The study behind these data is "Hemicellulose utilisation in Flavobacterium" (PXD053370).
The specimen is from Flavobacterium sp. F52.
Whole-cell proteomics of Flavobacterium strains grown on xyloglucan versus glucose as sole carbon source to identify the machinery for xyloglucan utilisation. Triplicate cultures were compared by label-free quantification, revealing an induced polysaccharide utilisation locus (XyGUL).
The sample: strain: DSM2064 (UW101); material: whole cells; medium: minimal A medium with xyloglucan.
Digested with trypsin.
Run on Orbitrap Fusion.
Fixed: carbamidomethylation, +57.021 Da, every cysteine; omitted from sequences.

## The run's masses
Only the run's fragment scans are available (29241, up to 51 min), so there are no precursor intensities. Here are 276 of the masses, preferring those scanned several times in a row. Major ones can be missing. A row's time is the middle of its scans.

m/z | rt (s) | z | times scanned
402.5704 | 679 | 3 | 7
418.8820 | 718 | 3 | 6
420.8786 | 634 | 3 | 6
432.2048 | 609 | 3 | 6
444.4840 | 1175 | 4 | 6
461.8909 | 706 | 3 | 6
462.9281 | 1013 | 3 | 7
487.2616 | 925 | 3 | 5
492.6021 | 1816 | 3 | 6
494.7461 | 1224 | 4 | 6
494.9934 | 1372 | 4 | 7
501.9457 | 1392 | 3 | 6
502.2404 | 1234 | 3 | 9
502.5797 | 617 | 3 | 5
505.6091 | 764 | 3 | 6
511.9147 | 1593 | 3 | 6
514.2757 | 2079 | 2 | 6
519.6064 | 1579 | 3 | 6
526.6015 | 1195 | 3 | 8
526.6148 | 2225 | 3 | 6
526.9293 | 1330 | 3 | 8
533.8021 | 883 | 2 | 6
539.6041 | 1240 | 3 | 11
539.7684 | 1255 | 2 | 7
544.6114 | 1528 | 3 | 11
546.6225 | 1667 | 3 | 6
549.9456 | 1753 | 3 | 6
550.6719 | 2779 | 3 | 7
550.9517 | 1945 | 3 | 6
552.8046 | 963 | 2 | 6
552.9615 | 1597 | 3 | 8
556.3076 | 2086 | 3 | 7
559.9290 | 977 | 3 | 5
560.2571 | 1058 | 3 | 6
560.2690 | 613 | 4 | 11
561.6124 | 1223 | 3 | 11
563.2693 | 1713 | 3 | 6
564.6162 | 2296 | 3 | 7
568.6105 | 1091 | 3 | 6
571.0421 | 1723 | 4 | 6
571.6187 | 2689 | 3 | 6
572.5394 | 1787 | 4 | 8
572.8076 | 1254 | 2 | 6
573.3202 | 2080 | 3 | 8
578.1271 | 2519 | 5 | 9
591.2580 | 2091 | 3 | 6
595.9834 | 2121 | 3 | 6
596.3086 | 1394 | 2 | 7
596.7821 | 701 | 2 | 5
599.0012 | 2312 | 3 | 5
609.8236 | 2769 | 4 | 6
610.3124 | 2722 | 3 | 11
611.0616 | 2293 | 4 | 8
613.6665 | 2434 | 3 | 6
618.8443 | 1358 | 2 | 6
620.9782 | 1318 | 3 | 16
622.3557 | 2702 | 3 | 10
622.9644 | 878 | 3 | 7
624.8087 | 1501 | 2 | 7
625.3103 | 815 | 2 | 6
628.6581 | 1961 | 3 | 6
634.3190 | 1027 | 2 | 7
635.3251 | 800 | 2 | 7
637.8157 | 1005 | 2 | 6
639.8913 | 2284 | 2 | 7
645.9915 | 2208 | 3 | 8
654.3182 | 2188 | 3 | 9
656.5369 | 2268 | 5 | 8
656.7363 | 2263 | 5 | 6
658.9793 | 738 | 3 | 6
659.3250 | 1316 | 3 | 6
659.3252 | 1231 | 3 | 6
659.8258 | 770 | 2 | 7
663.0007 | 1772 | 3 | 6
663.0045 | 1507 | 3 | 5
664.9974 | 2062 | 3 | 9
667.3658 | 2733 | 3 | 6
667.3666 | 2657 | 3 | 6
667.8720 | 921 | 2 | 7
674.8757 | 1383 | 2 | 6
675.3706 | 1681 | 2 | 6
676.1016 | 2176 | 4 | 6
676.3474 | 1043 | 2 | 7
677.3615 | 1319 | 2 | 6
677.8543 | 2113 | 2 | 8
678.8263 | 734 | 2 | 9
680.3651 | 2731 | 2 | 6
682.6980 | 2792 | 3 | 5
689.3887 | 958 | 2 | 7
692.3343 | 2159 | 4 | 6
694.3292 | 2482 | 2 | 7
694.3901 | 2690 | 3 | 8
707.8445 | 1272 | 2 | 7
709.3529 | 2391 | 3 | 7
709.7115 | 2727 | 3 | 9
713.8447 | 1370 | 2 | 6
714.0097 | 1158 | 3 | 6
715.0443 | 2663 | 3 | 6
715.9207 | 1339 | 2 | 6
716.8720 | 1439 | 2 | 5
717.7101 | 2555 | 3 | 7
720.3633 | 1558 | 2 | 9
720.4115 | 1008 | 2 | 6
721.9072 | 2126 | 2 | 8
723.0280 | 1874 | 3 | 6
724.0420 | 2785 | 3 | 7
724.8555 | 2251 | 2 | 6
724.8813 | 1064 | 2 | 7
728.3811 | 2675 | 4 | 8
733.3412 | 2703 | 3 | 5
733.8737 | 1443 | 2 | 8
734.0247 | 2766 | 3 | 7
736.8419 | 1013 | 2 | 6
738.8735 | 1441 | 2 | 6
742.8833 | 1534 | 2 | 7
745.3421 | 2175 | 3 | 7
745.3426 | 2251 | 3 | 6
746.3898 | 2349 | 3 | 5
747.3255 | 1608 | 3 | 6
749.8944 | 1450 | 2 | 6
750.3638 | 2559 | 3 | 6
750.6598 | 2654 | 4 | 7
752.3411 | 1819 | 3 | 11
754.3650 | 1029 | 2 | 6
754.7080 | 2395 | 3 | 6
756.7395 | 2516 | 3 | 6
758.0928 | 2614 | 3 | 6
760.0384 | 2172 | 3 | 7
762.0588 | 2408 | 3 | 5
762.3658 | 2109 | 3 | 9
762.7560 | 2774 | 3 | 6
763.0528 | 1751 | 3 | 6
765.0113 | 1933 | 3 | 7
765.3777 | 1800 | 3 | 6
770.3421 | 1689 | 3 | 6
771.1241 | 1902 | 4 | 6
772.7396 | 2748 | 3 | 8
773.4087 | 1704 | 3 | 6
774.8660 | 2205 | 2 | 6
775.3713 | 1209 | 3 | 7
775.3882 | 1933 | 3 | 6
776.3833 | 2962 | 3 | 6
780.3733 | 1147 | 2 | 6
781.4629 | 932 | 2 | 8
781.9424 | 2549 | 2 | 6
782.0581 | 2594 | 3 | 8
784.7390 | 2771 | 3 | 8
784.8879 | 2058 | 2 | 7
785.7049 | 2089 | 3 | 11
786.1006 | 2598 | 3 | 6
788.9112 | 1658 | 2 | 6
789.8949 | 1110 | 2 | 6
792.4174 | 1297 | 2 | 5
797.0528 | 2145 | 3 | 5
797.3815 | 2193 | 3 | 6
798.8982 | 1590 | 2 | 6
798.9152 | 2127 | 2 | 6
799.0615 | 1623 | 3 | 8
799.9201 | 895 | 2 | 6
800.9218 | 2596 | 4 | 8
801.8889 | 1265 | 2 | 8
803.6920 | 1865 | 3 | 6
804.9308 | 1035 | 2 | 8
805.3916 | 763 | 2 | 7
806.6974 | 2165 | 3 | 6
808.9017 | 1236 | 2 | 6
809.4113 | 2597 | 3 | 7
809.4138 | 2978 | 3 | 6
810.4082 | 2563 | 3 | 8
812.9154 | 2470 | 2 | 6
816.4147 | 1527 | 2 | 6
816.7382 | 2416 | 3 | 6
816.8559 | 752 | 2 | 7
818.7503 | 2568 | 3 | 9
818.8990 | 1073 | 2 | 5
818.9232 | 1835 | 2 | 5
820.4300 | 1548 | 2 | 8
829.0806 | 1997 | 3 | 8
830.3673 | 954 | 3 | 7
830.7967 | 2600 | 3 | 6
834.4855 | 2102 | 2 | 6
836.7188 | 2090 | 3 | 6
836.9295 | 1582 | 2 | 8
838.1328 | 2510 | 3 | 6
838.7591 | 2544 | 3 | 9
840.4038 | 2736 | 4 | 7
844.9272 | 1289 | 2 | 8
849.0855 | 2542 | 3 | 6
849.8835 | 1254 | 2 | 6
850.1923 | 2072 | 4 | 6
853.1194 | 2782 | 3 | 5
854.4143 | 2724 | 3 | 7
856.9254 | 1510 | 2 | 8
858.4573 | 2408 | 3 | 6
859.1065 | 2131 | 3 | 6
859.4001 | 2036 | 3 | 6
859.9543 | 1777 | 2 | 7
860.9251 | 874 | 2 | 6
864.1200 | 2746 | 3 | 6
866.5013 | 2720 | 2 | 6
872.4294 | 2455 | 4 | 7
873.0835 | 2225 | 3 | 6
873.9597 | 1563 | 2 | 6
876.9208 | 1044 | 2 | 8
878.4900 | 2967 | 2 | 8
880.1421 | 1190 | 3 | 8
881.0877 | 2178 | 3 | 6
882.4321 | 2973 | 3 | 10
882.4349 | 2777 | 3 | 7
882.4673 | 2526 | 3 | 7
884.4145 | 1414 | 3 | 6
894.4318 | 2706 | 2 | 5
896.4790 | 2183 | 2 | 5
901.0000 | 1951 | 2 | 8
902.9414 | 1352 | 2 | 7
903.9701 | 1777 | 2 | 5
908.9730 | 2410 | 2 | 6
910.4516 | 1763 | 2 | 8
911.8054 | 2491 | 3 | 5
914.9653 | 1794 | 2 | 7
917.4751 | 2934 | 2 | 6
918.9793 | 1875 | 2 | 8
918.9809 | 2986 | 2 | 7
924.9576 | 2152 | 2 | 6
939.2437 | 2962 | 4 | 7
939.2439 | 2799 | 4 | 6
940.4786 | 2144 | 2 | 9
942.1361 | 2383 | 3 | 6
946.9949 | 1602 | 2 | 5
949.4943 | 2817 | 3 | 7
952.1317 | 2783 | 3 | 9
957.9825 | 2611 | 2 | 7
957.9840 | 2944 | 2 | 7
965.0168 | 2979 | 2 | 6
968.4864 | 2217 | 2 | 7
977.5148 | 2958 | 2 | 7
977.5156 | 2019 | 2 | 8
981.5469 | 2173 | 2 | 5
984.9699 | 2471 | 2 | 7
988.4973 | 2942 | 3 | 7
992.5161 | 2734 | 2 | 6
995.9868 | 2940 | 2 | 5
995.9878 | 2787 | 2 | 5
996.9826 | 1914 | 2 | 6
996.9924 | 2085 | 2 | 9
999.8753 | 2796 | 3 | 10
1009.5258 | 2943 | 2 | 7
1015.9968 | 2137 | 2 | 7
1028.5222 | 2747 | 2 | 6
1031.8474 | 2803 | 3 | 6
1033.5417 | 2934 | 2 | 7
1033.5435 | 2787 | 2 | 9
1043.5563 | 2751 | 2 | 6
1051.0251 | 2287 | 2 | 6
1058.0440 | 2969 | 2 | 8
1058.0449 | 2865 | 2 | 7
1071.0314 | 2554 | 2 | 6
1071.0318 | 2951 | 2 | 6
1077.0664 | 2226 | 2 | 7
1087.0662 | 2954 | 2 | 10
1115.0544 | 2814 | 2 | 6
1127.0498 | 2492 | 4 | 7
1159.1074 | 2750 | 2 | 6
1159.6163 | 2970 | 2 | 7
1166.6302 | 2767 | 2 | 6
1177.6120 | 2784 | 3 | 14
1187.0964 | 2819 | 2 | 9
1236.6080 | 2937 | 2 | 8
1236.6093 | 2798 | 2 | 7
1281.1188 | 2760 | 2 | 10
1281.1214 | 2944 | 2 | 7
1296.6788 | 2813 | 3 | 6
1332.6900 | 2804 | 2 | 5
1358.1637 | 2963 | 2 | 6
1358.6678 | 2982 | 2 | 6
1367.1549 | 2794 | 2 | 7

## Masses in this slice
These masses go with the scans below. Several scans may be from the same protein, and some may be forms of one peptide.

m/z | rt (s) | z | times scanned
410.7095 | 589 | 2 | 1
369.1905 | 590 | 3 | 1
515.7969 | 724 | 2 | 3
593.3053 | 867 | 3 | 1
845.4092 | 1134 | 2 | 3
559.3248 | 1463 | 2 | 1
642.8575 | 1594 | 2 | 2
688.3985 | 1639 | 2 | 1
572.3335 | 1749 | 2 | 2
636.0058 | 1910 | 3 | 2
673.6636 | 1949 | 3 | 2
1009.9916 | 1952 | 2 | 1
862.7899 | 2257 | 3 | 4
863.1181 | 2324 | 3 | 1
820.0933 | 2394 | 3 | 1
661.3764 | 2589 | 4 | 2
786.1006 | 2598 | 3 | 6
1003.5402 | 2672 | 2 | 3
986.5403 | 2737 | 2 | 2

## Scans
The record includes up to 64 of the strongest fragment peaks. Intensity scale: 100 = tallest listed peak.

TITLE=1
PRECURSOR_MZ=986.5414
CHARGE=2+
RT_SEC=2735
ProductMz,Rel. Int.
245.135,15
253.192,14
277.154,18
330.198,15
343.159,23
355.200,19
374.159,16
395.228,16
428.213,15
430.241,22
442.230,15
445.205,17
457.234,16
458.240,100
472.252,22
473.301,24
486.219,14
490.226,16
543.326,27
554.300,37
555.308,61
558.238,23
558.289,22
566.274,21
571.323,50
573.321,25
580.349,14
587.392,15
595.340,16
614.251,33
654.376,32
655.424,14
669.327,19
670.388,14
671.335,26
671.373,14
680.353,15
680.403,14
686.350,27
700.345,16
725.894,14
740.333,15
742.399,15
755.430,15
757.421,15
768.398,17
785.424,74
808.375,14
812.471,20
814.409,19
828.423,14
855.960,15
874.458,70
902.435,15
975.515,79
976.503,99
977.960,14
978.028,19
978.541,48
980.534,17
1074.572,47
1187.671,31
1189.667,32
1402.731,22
Putative IDs:
#1 MLVNIDVLVTGLNNTLDK (prob. 0.90)
Labelled peaks: 874.46 = y8; 975.52 = y9; 1074.57 = y10; 1187.67 = y11; 245.14 = b2; 458.24 = b4; 571.32 = b5; 686.35 = b6; 785.42 = b7; 855.96 = y16-NH3++; 554.30 = b5-NH3; 669.33 = b6-NH3; 768.40 = b7-NH3; 980.53 = b9-NH3; 543.33 = a5; 757.42 = a7; 978.03 = precursor-NH3++; 343.16 = int. NID; 442.23 = int. VNID

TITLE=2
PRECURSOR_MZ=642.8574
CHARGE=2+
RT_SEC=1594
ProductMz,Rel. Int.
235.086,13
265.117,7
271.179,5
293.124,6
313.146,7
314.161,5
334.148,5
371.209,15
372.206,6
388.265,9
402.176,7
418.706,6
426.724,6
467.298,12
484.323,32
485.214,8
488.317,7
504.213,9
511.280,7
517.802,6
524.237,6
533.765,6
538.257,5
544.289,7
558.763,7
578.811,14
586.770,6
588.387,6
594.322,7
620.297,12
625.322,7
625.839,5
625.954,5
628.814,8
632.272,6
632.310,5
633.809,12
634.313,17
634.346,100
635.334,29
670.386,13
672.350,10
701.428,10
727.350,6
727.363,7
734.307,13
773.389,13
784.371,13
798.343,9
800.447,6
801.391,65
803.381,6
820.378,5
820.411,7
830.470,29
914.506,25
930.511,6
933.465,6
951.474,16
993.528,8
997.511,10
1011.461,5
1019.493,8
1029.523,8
Putative IDs:
#1 RVDMIGEPVLR (prob. 0.99)
Labelled peaks: 484.32 = y4; 670.39 = y6; 914.51 = y8; 672.35 = b6; 801.39 = b7; 997.51 = b9; 271.18 = y2-NH3; 467.30 = y4-NH3; 485.21 = b4-NH3; 784.37 = b7-NH3; 634.35 = precursor-NH3++

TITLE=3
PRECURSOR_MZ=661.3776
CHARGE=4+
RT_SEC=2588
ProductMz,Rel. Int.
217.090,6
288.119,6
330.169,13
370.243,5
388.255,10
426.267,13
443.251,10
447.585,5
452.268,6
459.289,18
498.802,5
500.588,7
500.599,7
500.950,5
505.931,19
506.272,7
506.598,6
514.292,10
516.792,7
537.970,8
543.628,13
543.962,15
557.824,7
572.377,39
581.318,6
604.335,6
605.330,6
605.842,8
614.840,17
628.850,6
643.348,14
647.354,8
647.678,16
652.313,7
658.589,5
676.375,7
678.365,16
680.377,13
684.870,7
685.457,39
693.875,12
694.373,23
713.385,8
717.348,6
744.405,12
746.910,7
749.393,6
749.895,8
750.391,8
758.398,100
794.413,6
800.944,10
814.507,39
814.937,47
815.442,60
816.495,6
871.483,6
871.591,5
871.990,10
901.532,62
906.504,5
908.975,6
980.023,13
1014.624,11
Putative IDs:
#1 KNQGLHPKPIDSAELLSEIIAQIK (prob. 0.99)
Labelled peaks: 388.26 = y3; 459.29 = y4; 572.38 = y5; 685.46 = y6; 814.51 = y7; 901.53 = y8; 1014.62 = y9; 678.37 = b6; 452.27 = b8++; 614.84 = b11++; 693.88 = b13++; 758.40 = b14++; 505.93 = b14+++; 814.94 = b15++; 543.63 = b15+++; 871.48 = b16++; 581.32 = b16+++; 370.24 = y3-H2O; 498.80 = y9-H2O++; 443.25 = b8-H2O++; 605.84 = b11-H2O++; 684.87 = b13-H2O++; 749.39 = b14-H2O++; 749.90 = b14-NH3++; 288.12 = int. SAE; 426.27 = int. IIAQ; 543.96 = b15+++ M+1; 750.39 = b14-NH3++ M+1; 815.44 = b15++ M+1; 871.99 = b16++ M+1

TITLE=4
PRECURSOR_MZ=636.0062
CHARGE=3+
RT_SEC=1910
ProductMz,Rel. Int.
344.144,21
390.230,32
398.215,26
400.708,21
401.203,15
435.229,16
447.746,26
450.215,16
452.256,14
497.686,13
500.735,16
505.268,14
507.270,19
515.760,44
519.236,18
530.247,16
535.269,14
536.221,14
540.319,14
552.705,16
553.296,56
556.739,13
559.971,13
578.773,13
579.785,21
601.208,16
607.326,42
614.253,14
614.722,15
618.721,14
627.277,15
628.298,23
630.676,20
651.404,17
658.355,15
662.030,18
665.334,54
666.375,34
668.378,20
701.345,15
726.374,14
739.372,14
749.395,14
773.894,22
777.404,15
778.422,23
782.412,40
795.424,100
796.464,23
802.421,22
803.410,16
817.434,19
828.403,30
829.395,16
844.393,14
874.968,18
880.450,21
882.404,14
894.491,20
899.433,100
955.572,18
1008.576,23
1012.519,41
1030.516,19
Putative IDs:
#1 SAAIHNAYALVEIYKDK (prob. 0.99)
Labelled peaks: 390.23 = y3; 553.30 = y4; 666.38 = y5; 795.42 = y6; 398.22 = y6++; 894.49 = y7; 447.75 = y7++; 782.41 = y13++; 665.33 = b7; 828.40 = b8; 899.43 = b9; 450.22 = b9++; 1012.52 = b10; 880.45 = b16++; 777.40 = y6-H2O; 773.89 = y13-NH3++; 882.40 = b9-NH3

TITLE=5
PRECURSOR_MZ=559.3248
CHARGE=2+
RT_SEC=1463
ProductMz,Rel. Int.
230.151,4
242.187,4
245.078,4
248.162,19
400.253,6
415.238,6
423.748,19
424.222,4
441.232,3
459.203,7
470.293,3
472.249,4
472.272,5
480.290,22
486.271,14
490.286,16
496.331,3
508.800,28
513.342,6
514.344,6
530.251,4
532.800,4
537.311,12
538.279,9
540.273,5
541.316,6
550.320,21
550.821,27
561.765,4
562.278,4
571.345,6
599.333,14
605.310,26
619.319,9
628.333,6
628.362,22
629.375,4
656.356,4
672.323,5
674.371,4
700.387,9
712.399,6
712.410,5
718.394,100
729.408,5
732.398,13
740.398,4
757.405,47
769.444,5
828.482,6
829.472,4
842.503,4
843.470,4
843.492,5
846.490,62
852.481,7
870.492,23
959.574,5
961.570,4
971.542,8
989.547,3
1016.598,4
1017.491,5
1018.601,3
Putative IDs:
#1 TGLKLDELTK (prob. 0.99)
Labelled peaks: 248.16 = y2; 490.29 = y4; 605.31 = y5; 718.39 = y6; 846.49 = y7; 423.75 = y7++; 959.57 = y8; 480.29 = y8++; 1016.60 = y9; 508.80 = y9++; 400.25 = b4; 513.34 = b5; 628.36 = b6; 757.41 = b7; 870.49 = b8; 971.54 = b9; 486.27 = b9++; 230.15 = y2-H2O; 472.27 = y4-H2O; 700.39 = y6-H2O; 828.48 = y7-H2O; 829.47 = y7-NH3; 415.24 = y7-NH3++; 852.48 = b8-H2O; 729.41 = a7; 550.32 = precursor-H2O++; 242.19 = int. LK; 470.29 = int. LKLD; 550.82 = precursor-H2O++ M+1

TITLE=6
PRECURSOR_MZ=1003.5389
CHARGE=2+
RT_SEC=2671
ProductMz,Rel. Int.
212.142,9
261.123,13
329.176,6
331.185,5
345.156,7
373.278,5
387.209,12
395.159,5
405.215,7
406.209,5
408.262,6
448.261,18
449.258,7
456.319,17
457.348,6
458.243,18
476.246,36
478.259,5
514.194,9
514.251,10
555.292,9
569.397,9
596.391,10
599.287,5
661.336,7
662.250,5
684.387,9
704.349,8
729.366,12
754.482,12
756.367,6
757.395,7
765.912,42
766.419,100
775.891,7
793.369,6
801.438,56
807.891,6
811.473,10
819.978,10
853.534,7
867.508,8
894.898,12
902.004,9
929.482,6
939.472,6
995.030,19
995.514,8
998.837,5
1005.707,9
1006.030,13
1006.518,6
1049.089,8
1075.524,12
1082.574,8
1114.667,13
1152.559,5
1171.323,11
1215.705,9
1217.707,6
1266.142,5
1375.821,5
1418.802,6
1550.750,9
Putative IDs:
#1 FGSIAPSMTNFVANLPLVK (prob. 0.90)
Labelled peaks: 456.32 = y4; 569.40 = y5; 754.48 = y7; 853.53 = y8; 1114.67 = y10; 1215.71 = y11; 765.91 = y14++; 801.44 = y15++; 405.22 = b4; 476.25 = b5; 1550.75 = b15; 757.40 = y14-NH3++; 387.21 = b4-H2O; 458.24 = b5-H2O; 555.29 = b6-H2O; 995.03 = precursor-NH3++

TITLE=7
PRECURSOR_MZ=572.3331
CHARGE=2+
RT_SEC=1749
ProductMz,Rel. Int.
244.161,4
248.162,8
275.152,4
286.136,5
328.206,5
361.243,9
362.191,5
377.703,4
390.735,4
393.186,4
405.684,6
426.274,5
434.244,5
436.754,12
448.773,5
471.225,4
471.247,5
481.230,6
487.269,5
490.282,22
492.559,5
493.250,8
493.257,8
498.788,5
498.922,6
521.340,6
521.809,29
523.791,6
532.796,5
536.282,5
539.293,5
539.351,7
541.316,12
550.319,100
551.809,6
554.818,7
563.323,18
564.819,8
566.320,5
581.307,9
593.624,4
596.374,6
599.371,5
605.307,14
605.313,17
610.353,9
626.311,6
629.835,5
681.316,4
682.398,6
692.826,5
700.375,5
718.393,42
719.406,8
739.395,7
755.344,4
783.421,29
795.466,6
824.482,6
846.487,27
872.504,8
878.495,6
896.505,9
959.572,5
Relative to scan 5, this peptide measures about 26.02 Da heavier. The peaks in common include that scan's y2, y4, y5, y6, y7 and y8. Moved by the same mass: that scan's b4 to 426.27, b5 to 539.35, b7 to 783.42, b8 to 896.51.
Putative IDs:
#1 (+26)-TGLKLDELTK (prob. 0.65)
Labelled peaks: 248.16 = y2; 361.24 = y3; 490.28 = y4; 605.31 = y5; 718.39 = y6; 846.49 = y7; 959.57 = y8; 426.27 = b4; 539.35 = b5; 783.42 = b7; 896.51 = b8; 700.38 = y6-H2O; 521.34 = b5-H2O; 878.50 = b8-H2O; 563.32 = precursor-H2O++

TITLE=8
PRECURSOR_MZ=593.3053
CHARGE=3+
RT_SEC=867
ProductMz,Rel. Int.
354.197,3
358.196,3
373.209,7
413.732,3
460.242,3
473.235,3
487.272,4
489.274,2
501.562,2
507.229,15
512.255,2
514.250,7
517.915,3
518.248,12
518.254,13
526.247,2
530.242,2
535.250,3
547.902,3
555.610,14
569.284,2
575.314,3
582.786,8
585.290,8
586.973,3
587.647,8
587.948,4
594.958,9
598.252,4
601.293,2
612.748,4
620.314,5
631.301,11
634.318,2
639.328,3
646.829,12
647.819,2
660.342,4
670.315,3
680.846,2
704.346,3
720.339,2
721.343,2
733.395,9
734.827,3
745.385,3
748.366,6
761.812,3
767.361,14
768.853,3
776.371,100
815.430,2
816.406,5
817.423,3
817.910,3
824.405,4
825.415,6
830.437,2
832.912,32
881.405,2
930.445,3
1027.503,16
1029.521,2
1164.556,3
Putative IDs:
#1 IIGSDKHPDALGNSPEK (prob. 0.99)
Labelled peaks: 373.21 = y3; 460.24 = y4; 631.30 = y6; 815.43 = y8; 930.45 = y9; 1027.50 = y10; 514.25 = y10++; 1164.56 = y11; 582.79 = y11++; 646.83 = y12++; 704.35 = y13++; 776.37 = y15++; 517.92 = y15+++; 832.91 = y16++; 555.61 = y16+++; 816.41 = b16++; 767.36 = y15-H2O++; 824.41 = y16-NH3++; 733.40 = b7-H2O; 830.44 = b8-H2O; 473.24 = b9-H2O++

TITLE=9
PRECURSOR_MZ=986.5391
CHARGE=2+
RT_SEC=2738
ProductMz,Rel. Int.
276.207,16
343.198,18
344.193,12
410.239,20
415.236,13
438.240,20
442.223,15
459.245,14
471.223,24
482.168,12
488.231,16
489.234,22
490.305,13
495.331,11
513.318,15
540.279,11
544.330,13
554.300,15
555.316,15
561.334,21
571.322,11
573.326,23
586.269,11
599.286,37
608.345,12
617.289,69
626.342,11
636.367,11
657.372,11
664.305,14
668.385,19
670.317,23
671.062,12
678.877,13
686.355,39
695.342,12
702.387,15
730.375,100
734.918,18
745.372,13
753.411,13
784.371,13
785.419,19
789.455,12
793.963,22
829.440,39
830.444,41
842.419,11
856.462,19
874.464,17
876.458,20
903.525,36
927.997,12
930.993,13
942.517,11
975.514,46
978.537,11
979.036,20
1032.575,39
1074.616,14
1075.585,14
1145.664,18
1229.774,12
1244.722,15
The same precursor as scan 1 and at about the same time. The peaks in common include scan 1's b5, b6, b7, y8 and y9.
Putative IDs:
#1 MLVNIDVLVTGLNNTLDK (prob. 0.90)
Labelled peaks: 874.46 = y8; 975.51 = y9; 571.32 = b5; 686.36 = b6; 785.42 = b7; 459.25 = y4-NH3; 856.46 = y8-H2O; 554.30 = b5-NH3

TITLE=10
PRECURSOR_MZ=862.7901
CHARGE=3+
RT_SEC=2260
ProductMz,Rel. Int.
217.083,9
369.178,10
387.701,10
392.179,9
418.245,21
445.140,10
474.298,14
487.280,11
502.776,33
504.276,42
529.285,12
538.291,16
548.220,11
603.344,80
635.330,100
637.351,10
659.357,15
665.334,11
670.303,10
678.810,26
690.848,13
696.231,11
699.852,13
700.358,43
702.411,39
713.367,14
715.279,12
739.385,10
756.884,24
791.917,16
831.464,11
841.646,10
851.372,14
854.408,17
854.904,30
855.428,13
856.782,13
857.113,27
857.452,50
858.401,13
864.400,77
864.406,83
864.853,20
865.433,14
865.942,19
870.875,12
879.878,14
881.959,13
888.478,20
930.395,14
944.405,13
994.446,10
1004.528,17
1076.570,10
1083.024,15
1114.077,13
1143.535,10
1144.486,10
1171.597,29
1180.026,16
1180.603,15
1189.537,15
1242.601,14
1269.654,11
Putative IDs:
#1 KVQLSDSVFAIEPNNHAVYLDVK (prob. 0.90)
Source protein: Large ribosomal subunit protein uL4 (rplD, A0AAC9GIF0, Flavobacterium anhuiense)
Labelled peaks: 474.30 = y4; 637.35 = y5; 1269.65 = y11; 635.33 = y11++; 699.85 = y12++; 791.92 = y14++; 865.43 = y15++; 1004.53 = b9; 502.78 = b9++; 538.29 = b10++; 659.36 = b12++; 690.85 = y12-H2O++; 1171.60 = y21-NH3++; 529.29 = b10-H2O++; 881.96 = b16-NH3++; 856.78 = precursor-H2O+++; 857.11 = precursor-NH3+++; 392.18 = int. YLD; 857.45 = precursor-NH3+++ M+1; 865.94 = y15++ M+1
Likely interfering peptide: VLNTWHEDFVDEDTGEVVSIER, 3+, precursor 863.74. Ions: 504.28 = y4; 603.34 = y5; 702.41 = y6; 888.48 = y8

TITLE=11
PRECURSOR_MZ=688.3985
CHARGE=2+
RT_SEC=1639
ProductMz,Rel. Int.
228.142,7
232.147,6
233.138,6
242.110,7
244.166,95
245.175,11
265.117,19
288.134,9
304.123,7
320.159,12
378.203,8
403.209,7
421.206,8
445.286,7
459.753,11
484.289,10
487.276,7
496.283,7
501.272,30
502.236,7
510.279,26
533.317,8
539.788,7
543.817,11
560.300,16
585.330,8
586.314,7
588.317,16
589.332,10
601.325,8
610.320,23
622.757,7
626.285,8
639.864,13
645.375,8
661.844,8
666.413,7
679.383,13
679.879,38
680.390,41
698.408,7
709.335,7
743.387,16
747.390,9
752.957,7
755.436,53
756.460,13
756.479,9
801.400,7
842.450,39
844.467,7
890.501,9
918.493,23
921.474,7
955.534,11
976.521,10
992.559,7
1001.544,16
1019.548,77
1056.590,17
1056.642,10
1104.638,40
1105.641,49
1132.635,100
Putative IDs:
#1 LREVSLGYTIPK (prob. 0.99)
Labelled peaks: 244.17 = y2; 585.33 = b5; 698.41 = b6; 755.44 = b7; 918.49 = b8; 459.75 = b8++; 1019.55 = b9; 510.28 = b9++; 1132.64 = b10; 1001.54 = b9-H2O; 501.27 = b9-H2O++; 890.50 = a8; 1104.64 = a10; 679.38 = precursor-H2O++; 679.88 = precursor-NH3++; 265.12 = int. YT; 421.21 = int. SLGY; 1105.64 = a10 M+1

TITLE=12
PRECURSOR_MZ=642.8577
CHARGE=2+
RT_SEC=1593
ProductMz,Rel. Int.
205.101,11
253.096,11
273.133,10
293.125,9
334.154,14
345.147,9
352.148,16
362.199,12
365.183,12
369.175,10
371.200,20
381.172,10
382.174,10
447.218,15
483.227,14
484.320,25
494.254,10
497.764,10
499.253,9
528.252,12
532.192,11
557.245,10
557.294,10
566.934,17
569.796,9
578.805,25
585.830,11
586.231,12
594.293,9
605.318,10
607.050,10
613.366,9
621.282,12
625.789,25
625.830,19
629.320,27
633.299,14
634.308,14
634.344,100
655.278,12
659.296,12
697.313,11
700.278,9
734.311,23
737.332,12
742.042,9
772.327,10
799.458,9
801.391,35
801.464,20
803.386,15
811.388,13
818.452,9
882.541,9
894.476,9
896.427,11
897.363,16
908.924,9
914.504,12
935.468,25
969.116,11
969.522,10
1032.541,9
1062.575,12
Same precursor as scan 2 and at about the same time. The peaks in common include scan 2's b7, y4 and y8.
Putative IDs:
#1 RVDMIGEPVLR (prob. 0.90)
Labelled peaks: 484.32 = y4; 613.37 = y5; 914.50 = y8; 371.20 = b3; 801.39 = b7; 499.25 = b9++; 634.34 = precursor-NH3++

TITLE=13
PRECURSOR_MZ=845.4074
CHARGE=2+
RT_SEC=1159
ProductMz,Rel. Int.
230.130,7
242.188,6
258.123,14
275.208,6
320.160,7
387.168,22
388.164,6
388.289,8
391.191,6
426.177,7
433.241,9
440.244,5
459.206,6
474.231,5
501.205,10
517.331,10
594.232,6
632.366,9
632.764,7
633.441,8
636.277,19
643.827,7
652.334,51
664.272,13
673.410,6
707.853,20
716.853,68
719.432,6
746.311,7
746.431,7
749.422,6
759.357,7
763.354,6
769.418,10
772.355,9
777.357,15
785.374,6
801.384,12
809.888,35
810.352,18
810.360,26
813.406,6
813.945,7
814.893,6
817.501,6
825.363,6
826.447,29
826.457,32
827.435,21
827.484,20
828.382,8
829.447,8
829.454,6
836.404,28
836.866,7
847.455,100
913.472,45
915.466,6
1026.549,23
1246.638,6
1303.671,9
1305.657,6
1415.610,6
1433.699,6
Putative IDs:
#1 AWEGGYISGHDEIKK (prob. 0.90)
Labelled peaks: 275.21 = y2; 388.29 = y3; 517.33 = y4; 632.37 = y5; 769.42 = y6; 826.45 = y7; 913.47 = y8; 1026.55 = y9; 1246.64 = y11; 1303.67 = y12; 652.33 = y12++; 716.85 = y13++; 809.89 = y14++; 258.12 = b2; 387.17 = b3; 501.21 = b5; 664.27 = b6; 777.36 = b7; 1415.61 = b13; 772.36 = b14++; 643.83 = y12-NH3++; 707.85 = y13-H2O++; 801.38 = y14-NH3++; 426.18 = b4-H2O; 759.36 = b7-H2O; 763.35 = b14-H2O++; 230.13 = a2; 636.28 = a6; 836.40 = precursor-H2O++

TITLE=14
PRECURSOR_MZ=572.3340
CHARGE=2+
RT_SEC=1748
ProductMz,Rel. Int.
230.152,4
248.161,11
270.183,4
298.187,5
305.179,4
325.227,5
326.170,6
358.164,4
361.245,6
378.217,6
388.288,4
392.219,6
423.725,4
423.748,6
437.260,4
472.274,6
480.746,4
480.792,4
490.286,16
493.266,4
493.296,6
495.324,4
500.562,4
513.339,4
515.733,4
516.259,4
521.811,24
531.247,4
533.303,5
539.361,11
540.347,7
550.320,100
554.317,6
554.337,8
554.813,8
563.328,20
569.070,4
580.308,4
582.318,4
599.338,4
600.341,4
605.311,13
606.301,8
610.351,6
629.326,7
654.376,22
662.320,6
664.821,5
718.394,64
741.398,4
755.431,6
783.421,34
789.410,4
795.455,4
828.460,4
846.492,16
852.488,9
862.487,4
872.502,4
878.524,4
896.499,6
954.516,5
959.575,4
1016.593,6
Against scan 5, the neutral mass is about 26.02 Da heavier. The peaks in common include that scan's y2, y4, y5, y6, y7, y7++, y8 and y9. Shifted by that mass: that scan's b5 to 539.36, b6 to 654.38, b7 to 783.42, b8 to 896.50.
Putative IDs:
#1 (+26)-TGLKLDELTK (prob. 0.85)
Labelled peaks: 248.16 = y2; 361.25 = y3; 490.29 = y4; 605.31 = y5; 718.39 = y6; 846.49 = y7; 423.75 = y7++; 959.58 = y8; 1016.59 = y9; 539.36 = b5; 270.18 = b5++; 654.38 = b6; 783.42 = b7; 392.22 = b7++; 896.50 = b8; 230.15 = y2-H2O; 472.27 = y4-H2O; 755.43 = a7; 563.33 = precursor-H2O++

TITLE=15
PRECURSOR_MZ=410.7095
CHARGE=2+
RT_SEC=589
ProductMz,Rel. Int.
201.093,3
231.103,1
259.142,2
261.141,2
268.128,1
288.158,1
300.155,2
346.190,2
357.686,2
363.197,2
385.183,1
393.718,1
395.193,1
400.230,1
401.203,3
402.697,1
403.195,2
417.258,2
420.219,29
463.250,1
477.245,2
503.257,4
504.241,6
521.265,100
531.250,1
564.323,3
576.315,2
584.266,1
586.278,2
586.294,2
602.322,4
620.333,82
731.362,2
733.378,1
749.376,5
Putative IDs:
#1 AEVTGSTR (prob. 0.99)
Source protein: Large ribosomal subunit protein uL4 (rplD, A0AAC9GIF0, Flavobacterium anhuiense)
Labelled peaks: 363.20 = y3; 420.22 = y4; 521.27 = y5; 261.14 = y5++; 620.33 = y6; 749.38 = y7; 300.16 = b3; 401.20 = b4; 259.14 = y2-NH3; 403.20 = y4-NH3; 503.26 = y5-H2O; 504.24 = y5-NH3; 602.32 = y6-H2O; 731.36 = y7-H2O

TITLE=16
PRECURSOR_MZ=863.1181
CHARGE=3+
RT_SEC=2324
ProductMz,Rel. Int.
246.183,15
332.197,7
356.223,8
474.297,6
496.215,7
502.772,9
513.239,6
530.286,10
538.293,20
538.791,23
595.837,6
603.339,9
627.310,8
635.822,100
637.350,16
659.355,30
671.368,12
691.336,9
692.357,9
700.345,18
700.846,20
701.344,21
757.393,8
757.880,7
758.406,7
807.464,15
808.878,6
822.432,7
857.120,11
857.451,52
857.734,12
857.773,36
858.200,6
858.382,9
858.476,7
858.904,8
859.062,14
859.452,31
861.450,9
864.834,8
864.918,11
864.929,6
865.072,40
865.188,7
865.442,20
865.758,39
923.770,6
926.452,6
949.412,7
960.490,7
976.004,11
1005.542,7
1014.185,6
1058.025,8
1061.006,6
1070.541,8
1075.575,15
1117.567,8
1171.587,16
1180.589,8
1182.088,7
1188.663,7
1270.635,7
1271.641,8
Relative to scan 10, the neutral mass is about 0.98 Da heavier. Recurring here: that scan's b9++, b10++, b12++, y4 and y5. Shifted by that mass, divided by the ion's charge: scan 10's y11 to 1270.64, y11++ to 635.82, y12++ to 700.35.
Putative IDs:
#1 KVQLSDSVFAIEPNN(deam)HAVYLDVK (prob. 0.50)
#2 KVQLSDSVFAIEPN(deam)NHAVYLDVK (prob. 0.45)
The site of the modification is ambiguous.
Source protein: Large ribosomal subunit protein uL4 (rplD, A0AAC9GIF0, Flavobacterium anhuiense)
Labelled peaks (first sequence): 246.18 = y2; 474.30 = y4; 637.35 = y5; 807.46 = y7; 530.29 = y9++; 1270.64 = y11; 635.82 = y11++; 700.35 = y12++; 1180.59 = y21++; 356.22 = b3; 671.37 = b6; 758.41 = b7; 502.77 = b9++; 1075.58 = b10; 538.29 = b10++; 1188.66 = b11; 659.36 = b12++; 822.43 = b15++; 926.45 = b17++; 976.00 = b18++; 1171.59 = b21++; 627.31 = y11-NH3++; 691.34 = y12-H2O++; 857.12 = precursor-H2O+++; 857.45 = precursor-NH3+++; 332.20 = int. FAI; 538.79 = b10++ M+1; 700.85 = y12++ M+1; 701.34 = y12++ M+2; 1271.64 = y11 M+1

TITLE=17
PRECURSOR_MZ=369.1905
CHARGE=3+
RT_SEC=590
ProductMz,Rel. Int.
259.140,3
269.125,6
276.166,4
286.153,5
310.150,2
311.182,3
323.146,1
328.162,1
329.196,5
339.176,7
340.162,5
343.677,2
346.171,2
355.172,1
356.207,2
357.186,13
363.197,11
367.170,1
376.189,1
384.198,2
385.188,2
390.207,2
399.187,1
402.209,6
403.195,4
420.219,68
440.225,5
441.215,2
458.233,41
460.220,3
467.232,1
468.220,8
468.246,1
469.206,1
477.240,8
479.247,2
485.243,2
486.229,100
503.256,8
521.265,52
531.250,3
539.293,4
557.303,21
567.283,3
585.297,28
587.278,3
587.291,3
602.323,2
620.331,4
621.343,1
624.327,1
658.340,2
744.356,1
Relative to scan 15, this peptide measures about 285.15 Da heavier. Recurring here: scan 15's y3, y4, y5 and y6. Moved by the same mass: that scan's b3 to 585.30 (b5 here).
Putative IDs:
#1 ERAEVTGSTR (prob. 0.99)
Source protein: Large ribosomal subunit protein uL4 (rplD, A0AAC9GIF0, Flavobacterium anhuiense)
Labelled peaks: 276.17 = y2; 363.20 = y3; 420.22 = y4; 521.27 = y5; 620.33 = y6; 286.15 = b2; 357.19 = b3; 486.23 = b4; 585.30 = b5; 343.68 = b6++; 259.14 = y2-NH3; 346.17 = y3-NH3; 402.21 = y4-H2O; 403.20 = y4-NH3; 503.26 = y5-H2O; 602.32 = y6-H2O; 269.13 = b2-NH3; 339.18 = b3-H2O; 340.16 = b3-NH3; 468.22 = b4-H2O; 469.21 = b4-NH3; 567.28 = b5-H2O; 329.20 = a3; 458.23 = a4; 557.30 = a5

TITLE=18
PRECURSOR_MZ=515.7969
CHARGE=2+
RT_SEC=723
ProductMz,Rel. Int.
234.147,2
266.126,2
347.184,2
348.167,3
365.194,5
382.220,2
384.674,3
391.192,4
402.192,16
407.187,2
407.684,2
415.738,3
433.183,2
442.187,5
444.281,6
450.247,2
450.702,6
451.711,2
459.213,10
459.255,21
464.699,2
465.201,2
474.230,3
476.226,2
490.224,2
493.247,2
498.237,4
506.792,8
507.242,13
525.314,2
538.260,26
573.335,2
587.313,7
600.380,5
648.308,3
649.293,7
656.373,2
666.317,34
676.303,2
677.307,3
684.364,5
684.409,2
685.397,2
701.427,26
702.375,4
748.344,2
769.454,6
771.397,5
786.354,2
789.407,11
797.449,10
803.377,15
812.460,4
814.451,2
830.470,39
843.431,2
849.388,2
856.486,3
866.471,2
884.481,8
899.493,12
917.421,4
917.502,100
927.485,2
Putative IDs:
#1 ISETRPLSK (prob. 0.99)
Source protein: Small ribosomal subunit protein uS17 (rpsQ, A0A1G5J755, Flavobacterium anhuiense)
Labelled peaks: 234.15 = y2; 444.28 = y4; 600.38 = y5; 701.43 = y6; 830.47 = y7; 415.74 = y7++; 917.50 = y8; 459.26 = y8++; 587.31 = b5; 684.36 = b6; 797.45 = b7; 884.48 = b8; 684.41 = y6-NH3; 812.46 = y7-H2O; 899.49 = y8-H2O; 450.25 = y8-H2O++; 866.47 = b8-H2O; 656.37 = a6; 769.45 = a7; 856.49 = a8; 506.79 = precursor-H2O++; 474.23 = int. SETR
Likely interfering peptide: LNHQFTDR, 2+, precursor 515.76. Ions: 365.19 = b3; 391.19 = y3; 493.25 = b4; 538.26 = y4; 666.32 = y5; 803.38 = y6; 917.42 = y7

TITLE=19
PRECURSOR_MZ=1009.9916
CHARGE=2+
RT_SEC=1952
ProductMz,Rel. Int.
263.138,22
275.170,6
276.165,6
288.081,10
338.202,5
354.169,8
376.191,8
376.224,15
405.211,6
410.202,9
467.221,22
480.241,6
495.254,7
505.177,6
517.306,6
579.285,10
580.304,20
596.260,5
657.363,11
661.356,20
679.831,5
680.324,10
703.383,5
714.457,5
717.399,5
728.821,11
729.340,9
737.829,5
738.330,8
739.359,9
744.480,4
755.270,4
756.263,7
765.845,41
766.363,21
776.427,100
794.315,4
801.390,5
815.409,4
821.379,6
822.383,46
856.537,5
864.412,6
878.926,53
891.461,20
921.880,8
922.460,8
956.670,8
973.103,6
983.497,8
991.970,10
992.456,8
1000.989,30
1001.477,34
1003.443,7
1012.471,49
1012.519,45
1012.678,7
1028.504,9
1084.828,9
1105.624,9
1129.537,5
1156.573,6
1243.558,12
Putative IDs:
#1 YVLLGDDSQHDPVLYER (prob. 0.99)
Labelled peaks: 467.22 = y3; 580.30 = y4; 776.43 = y6; 891.46 = y7; 1028.50 = y8; 1156.57 = y9; 679.83 = y11++; 765.85 = y13++; 822.38 = y14++; 878.93 = y15++; 263.14 = b2; 376.22 = b3; 661.36 = b6; 1243.56 = b11; 728.82 = y12-NH3++; 1000.99 = precursor-H2O++; 1001.48 = precursor-NH3++; 288.08 = int. GDD

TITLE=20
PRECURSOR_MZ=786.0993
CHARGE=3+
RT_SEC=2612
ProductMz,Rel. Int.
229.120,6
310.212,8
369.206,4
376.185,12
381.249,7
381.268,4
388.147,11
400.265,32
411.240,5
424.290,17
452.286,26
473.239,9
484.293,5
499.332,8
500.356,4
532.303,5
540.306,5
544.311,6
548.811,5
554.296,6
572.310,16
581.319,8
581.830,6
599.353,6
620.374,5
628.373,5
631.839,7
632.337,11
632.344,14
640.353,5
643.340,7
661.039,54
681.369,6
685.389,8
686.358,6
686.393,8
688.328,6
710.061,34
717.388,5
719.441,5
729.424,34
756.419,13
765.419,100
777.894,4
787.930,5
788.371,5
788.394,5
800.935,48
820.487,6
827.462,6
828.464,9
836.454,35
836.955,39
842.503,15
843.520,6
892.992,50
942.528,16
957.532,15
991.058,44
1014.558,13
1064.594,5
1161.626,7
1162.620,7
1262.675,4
Putative IDs:
#1 LDFPVLAAPAVTFGDITEVPKR (prob. 0.99)
Labelled peaks: 400.27 = y3; 499.33 = y4; 628.37 = y5; 729.42 = y6; 842.50 = y7; 957.53 = y8; 1014.56 = y9; 1161.63 = y10; 581.32 = y10++; 1262.68 = y11; 631.84 = y11++; 681.37 = y12++; 765.42 = y14++; 800.94 = y15++; 836.45 = y16++; 892.99 = y17++; 942.53 = y18++; 991.06 = y19++; 661.04 = y19+++; 1064.59 = y20++; 710.06 = y20+++; 229.12 = b2; 376.19 = b3; 473.24 = b4; 572.31 = b5; 685.39 = b6; 756.42 = b7; 827.46 = b8; 554.30 = b5-H2O; 544.31 = a5; 310.21 = int. PVL; 381.25 = int. PVLA; 452.29 = int. PVLAA; 836.96 = y16++ M+1; 1162.62 = y10 M+1

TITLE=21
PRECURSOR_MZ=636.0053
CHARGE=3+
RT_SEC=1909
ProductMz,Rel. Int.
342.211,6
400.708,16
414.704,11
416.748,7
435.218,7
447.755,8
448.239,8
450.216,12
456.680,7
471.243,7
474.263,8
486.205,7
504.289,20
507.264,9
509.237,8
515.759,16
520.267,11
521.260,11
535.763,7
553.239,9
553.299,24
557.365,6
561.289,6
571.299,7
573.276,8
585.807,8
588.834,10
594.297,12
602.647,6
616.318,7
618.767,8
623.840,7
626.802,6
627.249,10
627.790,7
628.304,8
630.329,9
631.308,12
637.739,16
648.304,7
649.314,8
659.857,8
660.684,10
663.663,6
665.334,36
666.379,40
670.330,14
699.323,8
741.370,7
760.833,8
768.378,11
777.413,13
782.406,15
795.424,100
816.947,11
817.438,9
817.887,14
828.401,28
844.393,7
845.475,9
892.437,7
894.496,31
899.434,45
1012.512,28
The same precursor as scan 4 and at about the same time. Shared peaks include that scan's b9++, b10, y4, y5, y6, y7, y7++ and y13++.
Putative IDs:
#1 SAAIHNAYALVEIYKDK (prob. 0.99)
Labelled peaks: 553.30 = y4; 666.38 = y5; 795.42 = y6; 894.50 = y7; 447.76 = y7++; 504.29 = y8++; 782.41 = y13++; 594.30 = b6; 665.33 = b7; 828.40 = b8; 414.70 = b8++; 899.43 = b9; 450.22 = b9++; 1012.51 = b10; 777.41 = y6-H2O; 648.30 = b7-NH3; 630.33 = precursor-NH3+++; 486.21 = int. HNAY

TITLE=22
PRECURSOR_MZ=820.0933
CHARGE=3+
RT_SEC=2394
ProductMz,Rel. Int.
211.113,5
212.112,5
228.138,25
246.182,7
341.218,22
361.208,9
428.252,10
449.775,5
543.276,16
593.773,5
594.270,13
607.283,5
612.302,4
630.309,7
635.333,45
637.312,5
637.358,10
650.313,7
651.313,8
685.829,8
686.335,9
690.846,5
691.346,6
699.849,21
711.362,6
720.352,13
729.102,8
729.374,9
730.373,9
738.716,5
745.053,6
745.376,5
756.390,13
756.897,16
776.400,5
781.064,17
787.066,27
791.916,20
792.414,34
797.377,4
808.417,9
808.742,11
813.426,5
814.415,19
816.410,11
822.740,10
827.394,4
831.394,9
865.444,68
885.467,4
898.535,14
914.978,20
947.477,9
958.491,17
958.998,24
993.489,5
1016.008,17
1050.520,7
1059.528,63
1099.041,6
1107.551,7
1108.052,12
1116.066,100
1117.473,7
Against scan 10, this peptide measures about 128.09 Da lighter. Recurring here: scan 10's y5, y11++, y12++, y14++ and y15++.
Putative IDs:
#1 VQLSDSVFAIEPNNHAVYLDVK (prob. 0.99)
Source protein: Large ribosomal subunit protein uL4 (rplD, A0AAC9GIF0, Flavobacterium anhuiense)
Labelled peaks: 246.18 = y2; 361.21 = y3; 637.36 = y5; 635.33 = y11++; 699.85 = y12++; 756.39 = y13++; 791.92 = y14++; 865.44 = y15++; 914.98 = y16++; 958.49 = y17++; 1016.01 = y18++; 1059.53 = y19++; 1116.07 = y20++; 787.07 = y21+++; 228.14 = b2; 341.22 = b3; 428.25 = b4; 543.28 = b5; 630.31 = b6; 729.37 = b7; 947.48 = b9; 690.85 = y12-H2O++; 691.35 = y12-NH3++; 1050.52 = y19-H2O++; 1107.55 = y20-NH3++; 612.30 = b6-H2O; 711.36 = b7-H2O; 814.42 = precursor-NH3+++; 756.90 = y13++ M+1; 792.41 = y14++ M+1; 959.00 = y17++ M+1; 1108.05 = y20-NH3++ M+1

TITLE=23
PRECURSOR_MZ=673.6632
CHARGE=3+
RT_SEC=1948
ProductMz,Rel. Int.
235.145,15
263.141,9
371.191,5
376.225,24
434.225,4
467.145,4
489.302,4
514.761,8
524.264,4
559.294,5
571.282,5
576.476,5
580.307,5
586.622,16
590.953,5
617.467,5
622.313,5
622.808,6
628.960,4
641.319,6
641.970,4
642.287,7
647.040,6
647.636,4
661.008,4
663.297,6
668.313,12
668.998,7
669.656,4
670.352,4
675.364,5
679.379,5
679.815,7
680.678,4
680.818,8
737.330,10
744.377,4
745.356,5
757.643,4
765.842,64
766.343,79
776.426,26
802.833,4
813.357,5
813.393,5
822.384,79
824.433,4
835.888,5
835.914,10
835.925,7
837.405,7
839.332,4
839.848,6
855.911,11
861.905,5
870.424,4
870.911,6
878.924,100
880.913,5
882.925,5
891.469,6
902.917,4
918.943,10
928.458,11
Same neutral mass as scan 19, in a different charge state and at about the same time. Shared peaks include that scan's b2, b3, y4, y6, y11++, y13++, y14++ and y15++.
Putative IDs:
#1 YVLLGDDSQHDPVLYER (prob. 0.99)
Labelled peaks: 580.31 = y4; 679.38 = y5; 776.43 = y6; 514.76 = y8++; 622.31 = y10++; 679.82 = y11++; 737.33 = y12++; 765.84 = y13++; 822.38 = y14++; 878.92 = y15++; 928.46 = y16++; 263.14 = b2; 376.23 = b3; 489.30 = b4; 870.42 = y15-NH3++; 235.15 = a2; 622.81 = y10++ M+1; 766.34 = y13++ M+1

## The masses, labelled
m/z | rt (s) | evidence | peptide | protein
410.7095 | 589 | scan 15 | AEVTGSTR | rplD
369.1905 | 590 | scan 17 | ERAEVTGSTR | rplD
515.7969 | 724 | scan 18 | ISETRPLSK | rpsQ
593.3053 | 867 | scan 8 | IIGSDKHPDALGNSPEK | -
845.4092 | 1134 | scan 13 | AWEGGYISGHDEIKK | -
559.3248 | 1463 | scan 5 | TGLKLDELTK | -
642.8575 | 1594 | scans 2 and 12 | RVDMIGEPVLR | -
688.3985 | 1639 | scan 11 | LREVSLGYTIPK | -
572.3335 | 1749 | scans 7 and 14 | (+26)-TGLKLDELTK | -
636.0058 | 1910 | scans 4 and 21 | SAAIHNAYALVEIYKDK | -
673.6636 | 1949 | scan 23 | YVLLGDDSQHDPVLYER | -
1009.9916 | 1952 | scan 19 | YVLLGDDSQHDPVLYER | -
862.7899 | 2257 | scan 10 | KVQLSDSVFAIEPNNHAVYLDVK | rplD
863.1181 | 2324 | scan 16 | KVQLSDSVFAIEPNN(deam)HAVYLDVK (site uncertain) | rplD
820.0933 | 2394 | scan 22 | VQLSDSVFAIEPNNHAVYLDVK | rplD
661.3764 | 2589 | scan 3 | KNQGLHPKPIDSAELLSEIIAQIK | -
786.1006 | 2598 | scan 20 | LDFPVLAAPAVTFGDITEVPKR | -
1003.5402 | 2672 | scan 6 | FGSIAPSMTNFVANLPLVK | -
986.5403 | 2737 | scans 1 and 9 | MLVNIDVLVTGLNNTLDK | -

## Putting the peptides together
- Scans 10, 15, 16, 17 and 22: 4 peptides of Large ribosomal subunit protein uL4 (rplD, A0AAC9GIF0, Flavobacterium anhuiense). These scans cover residues 16-38 and 53-62 of its 209 residues.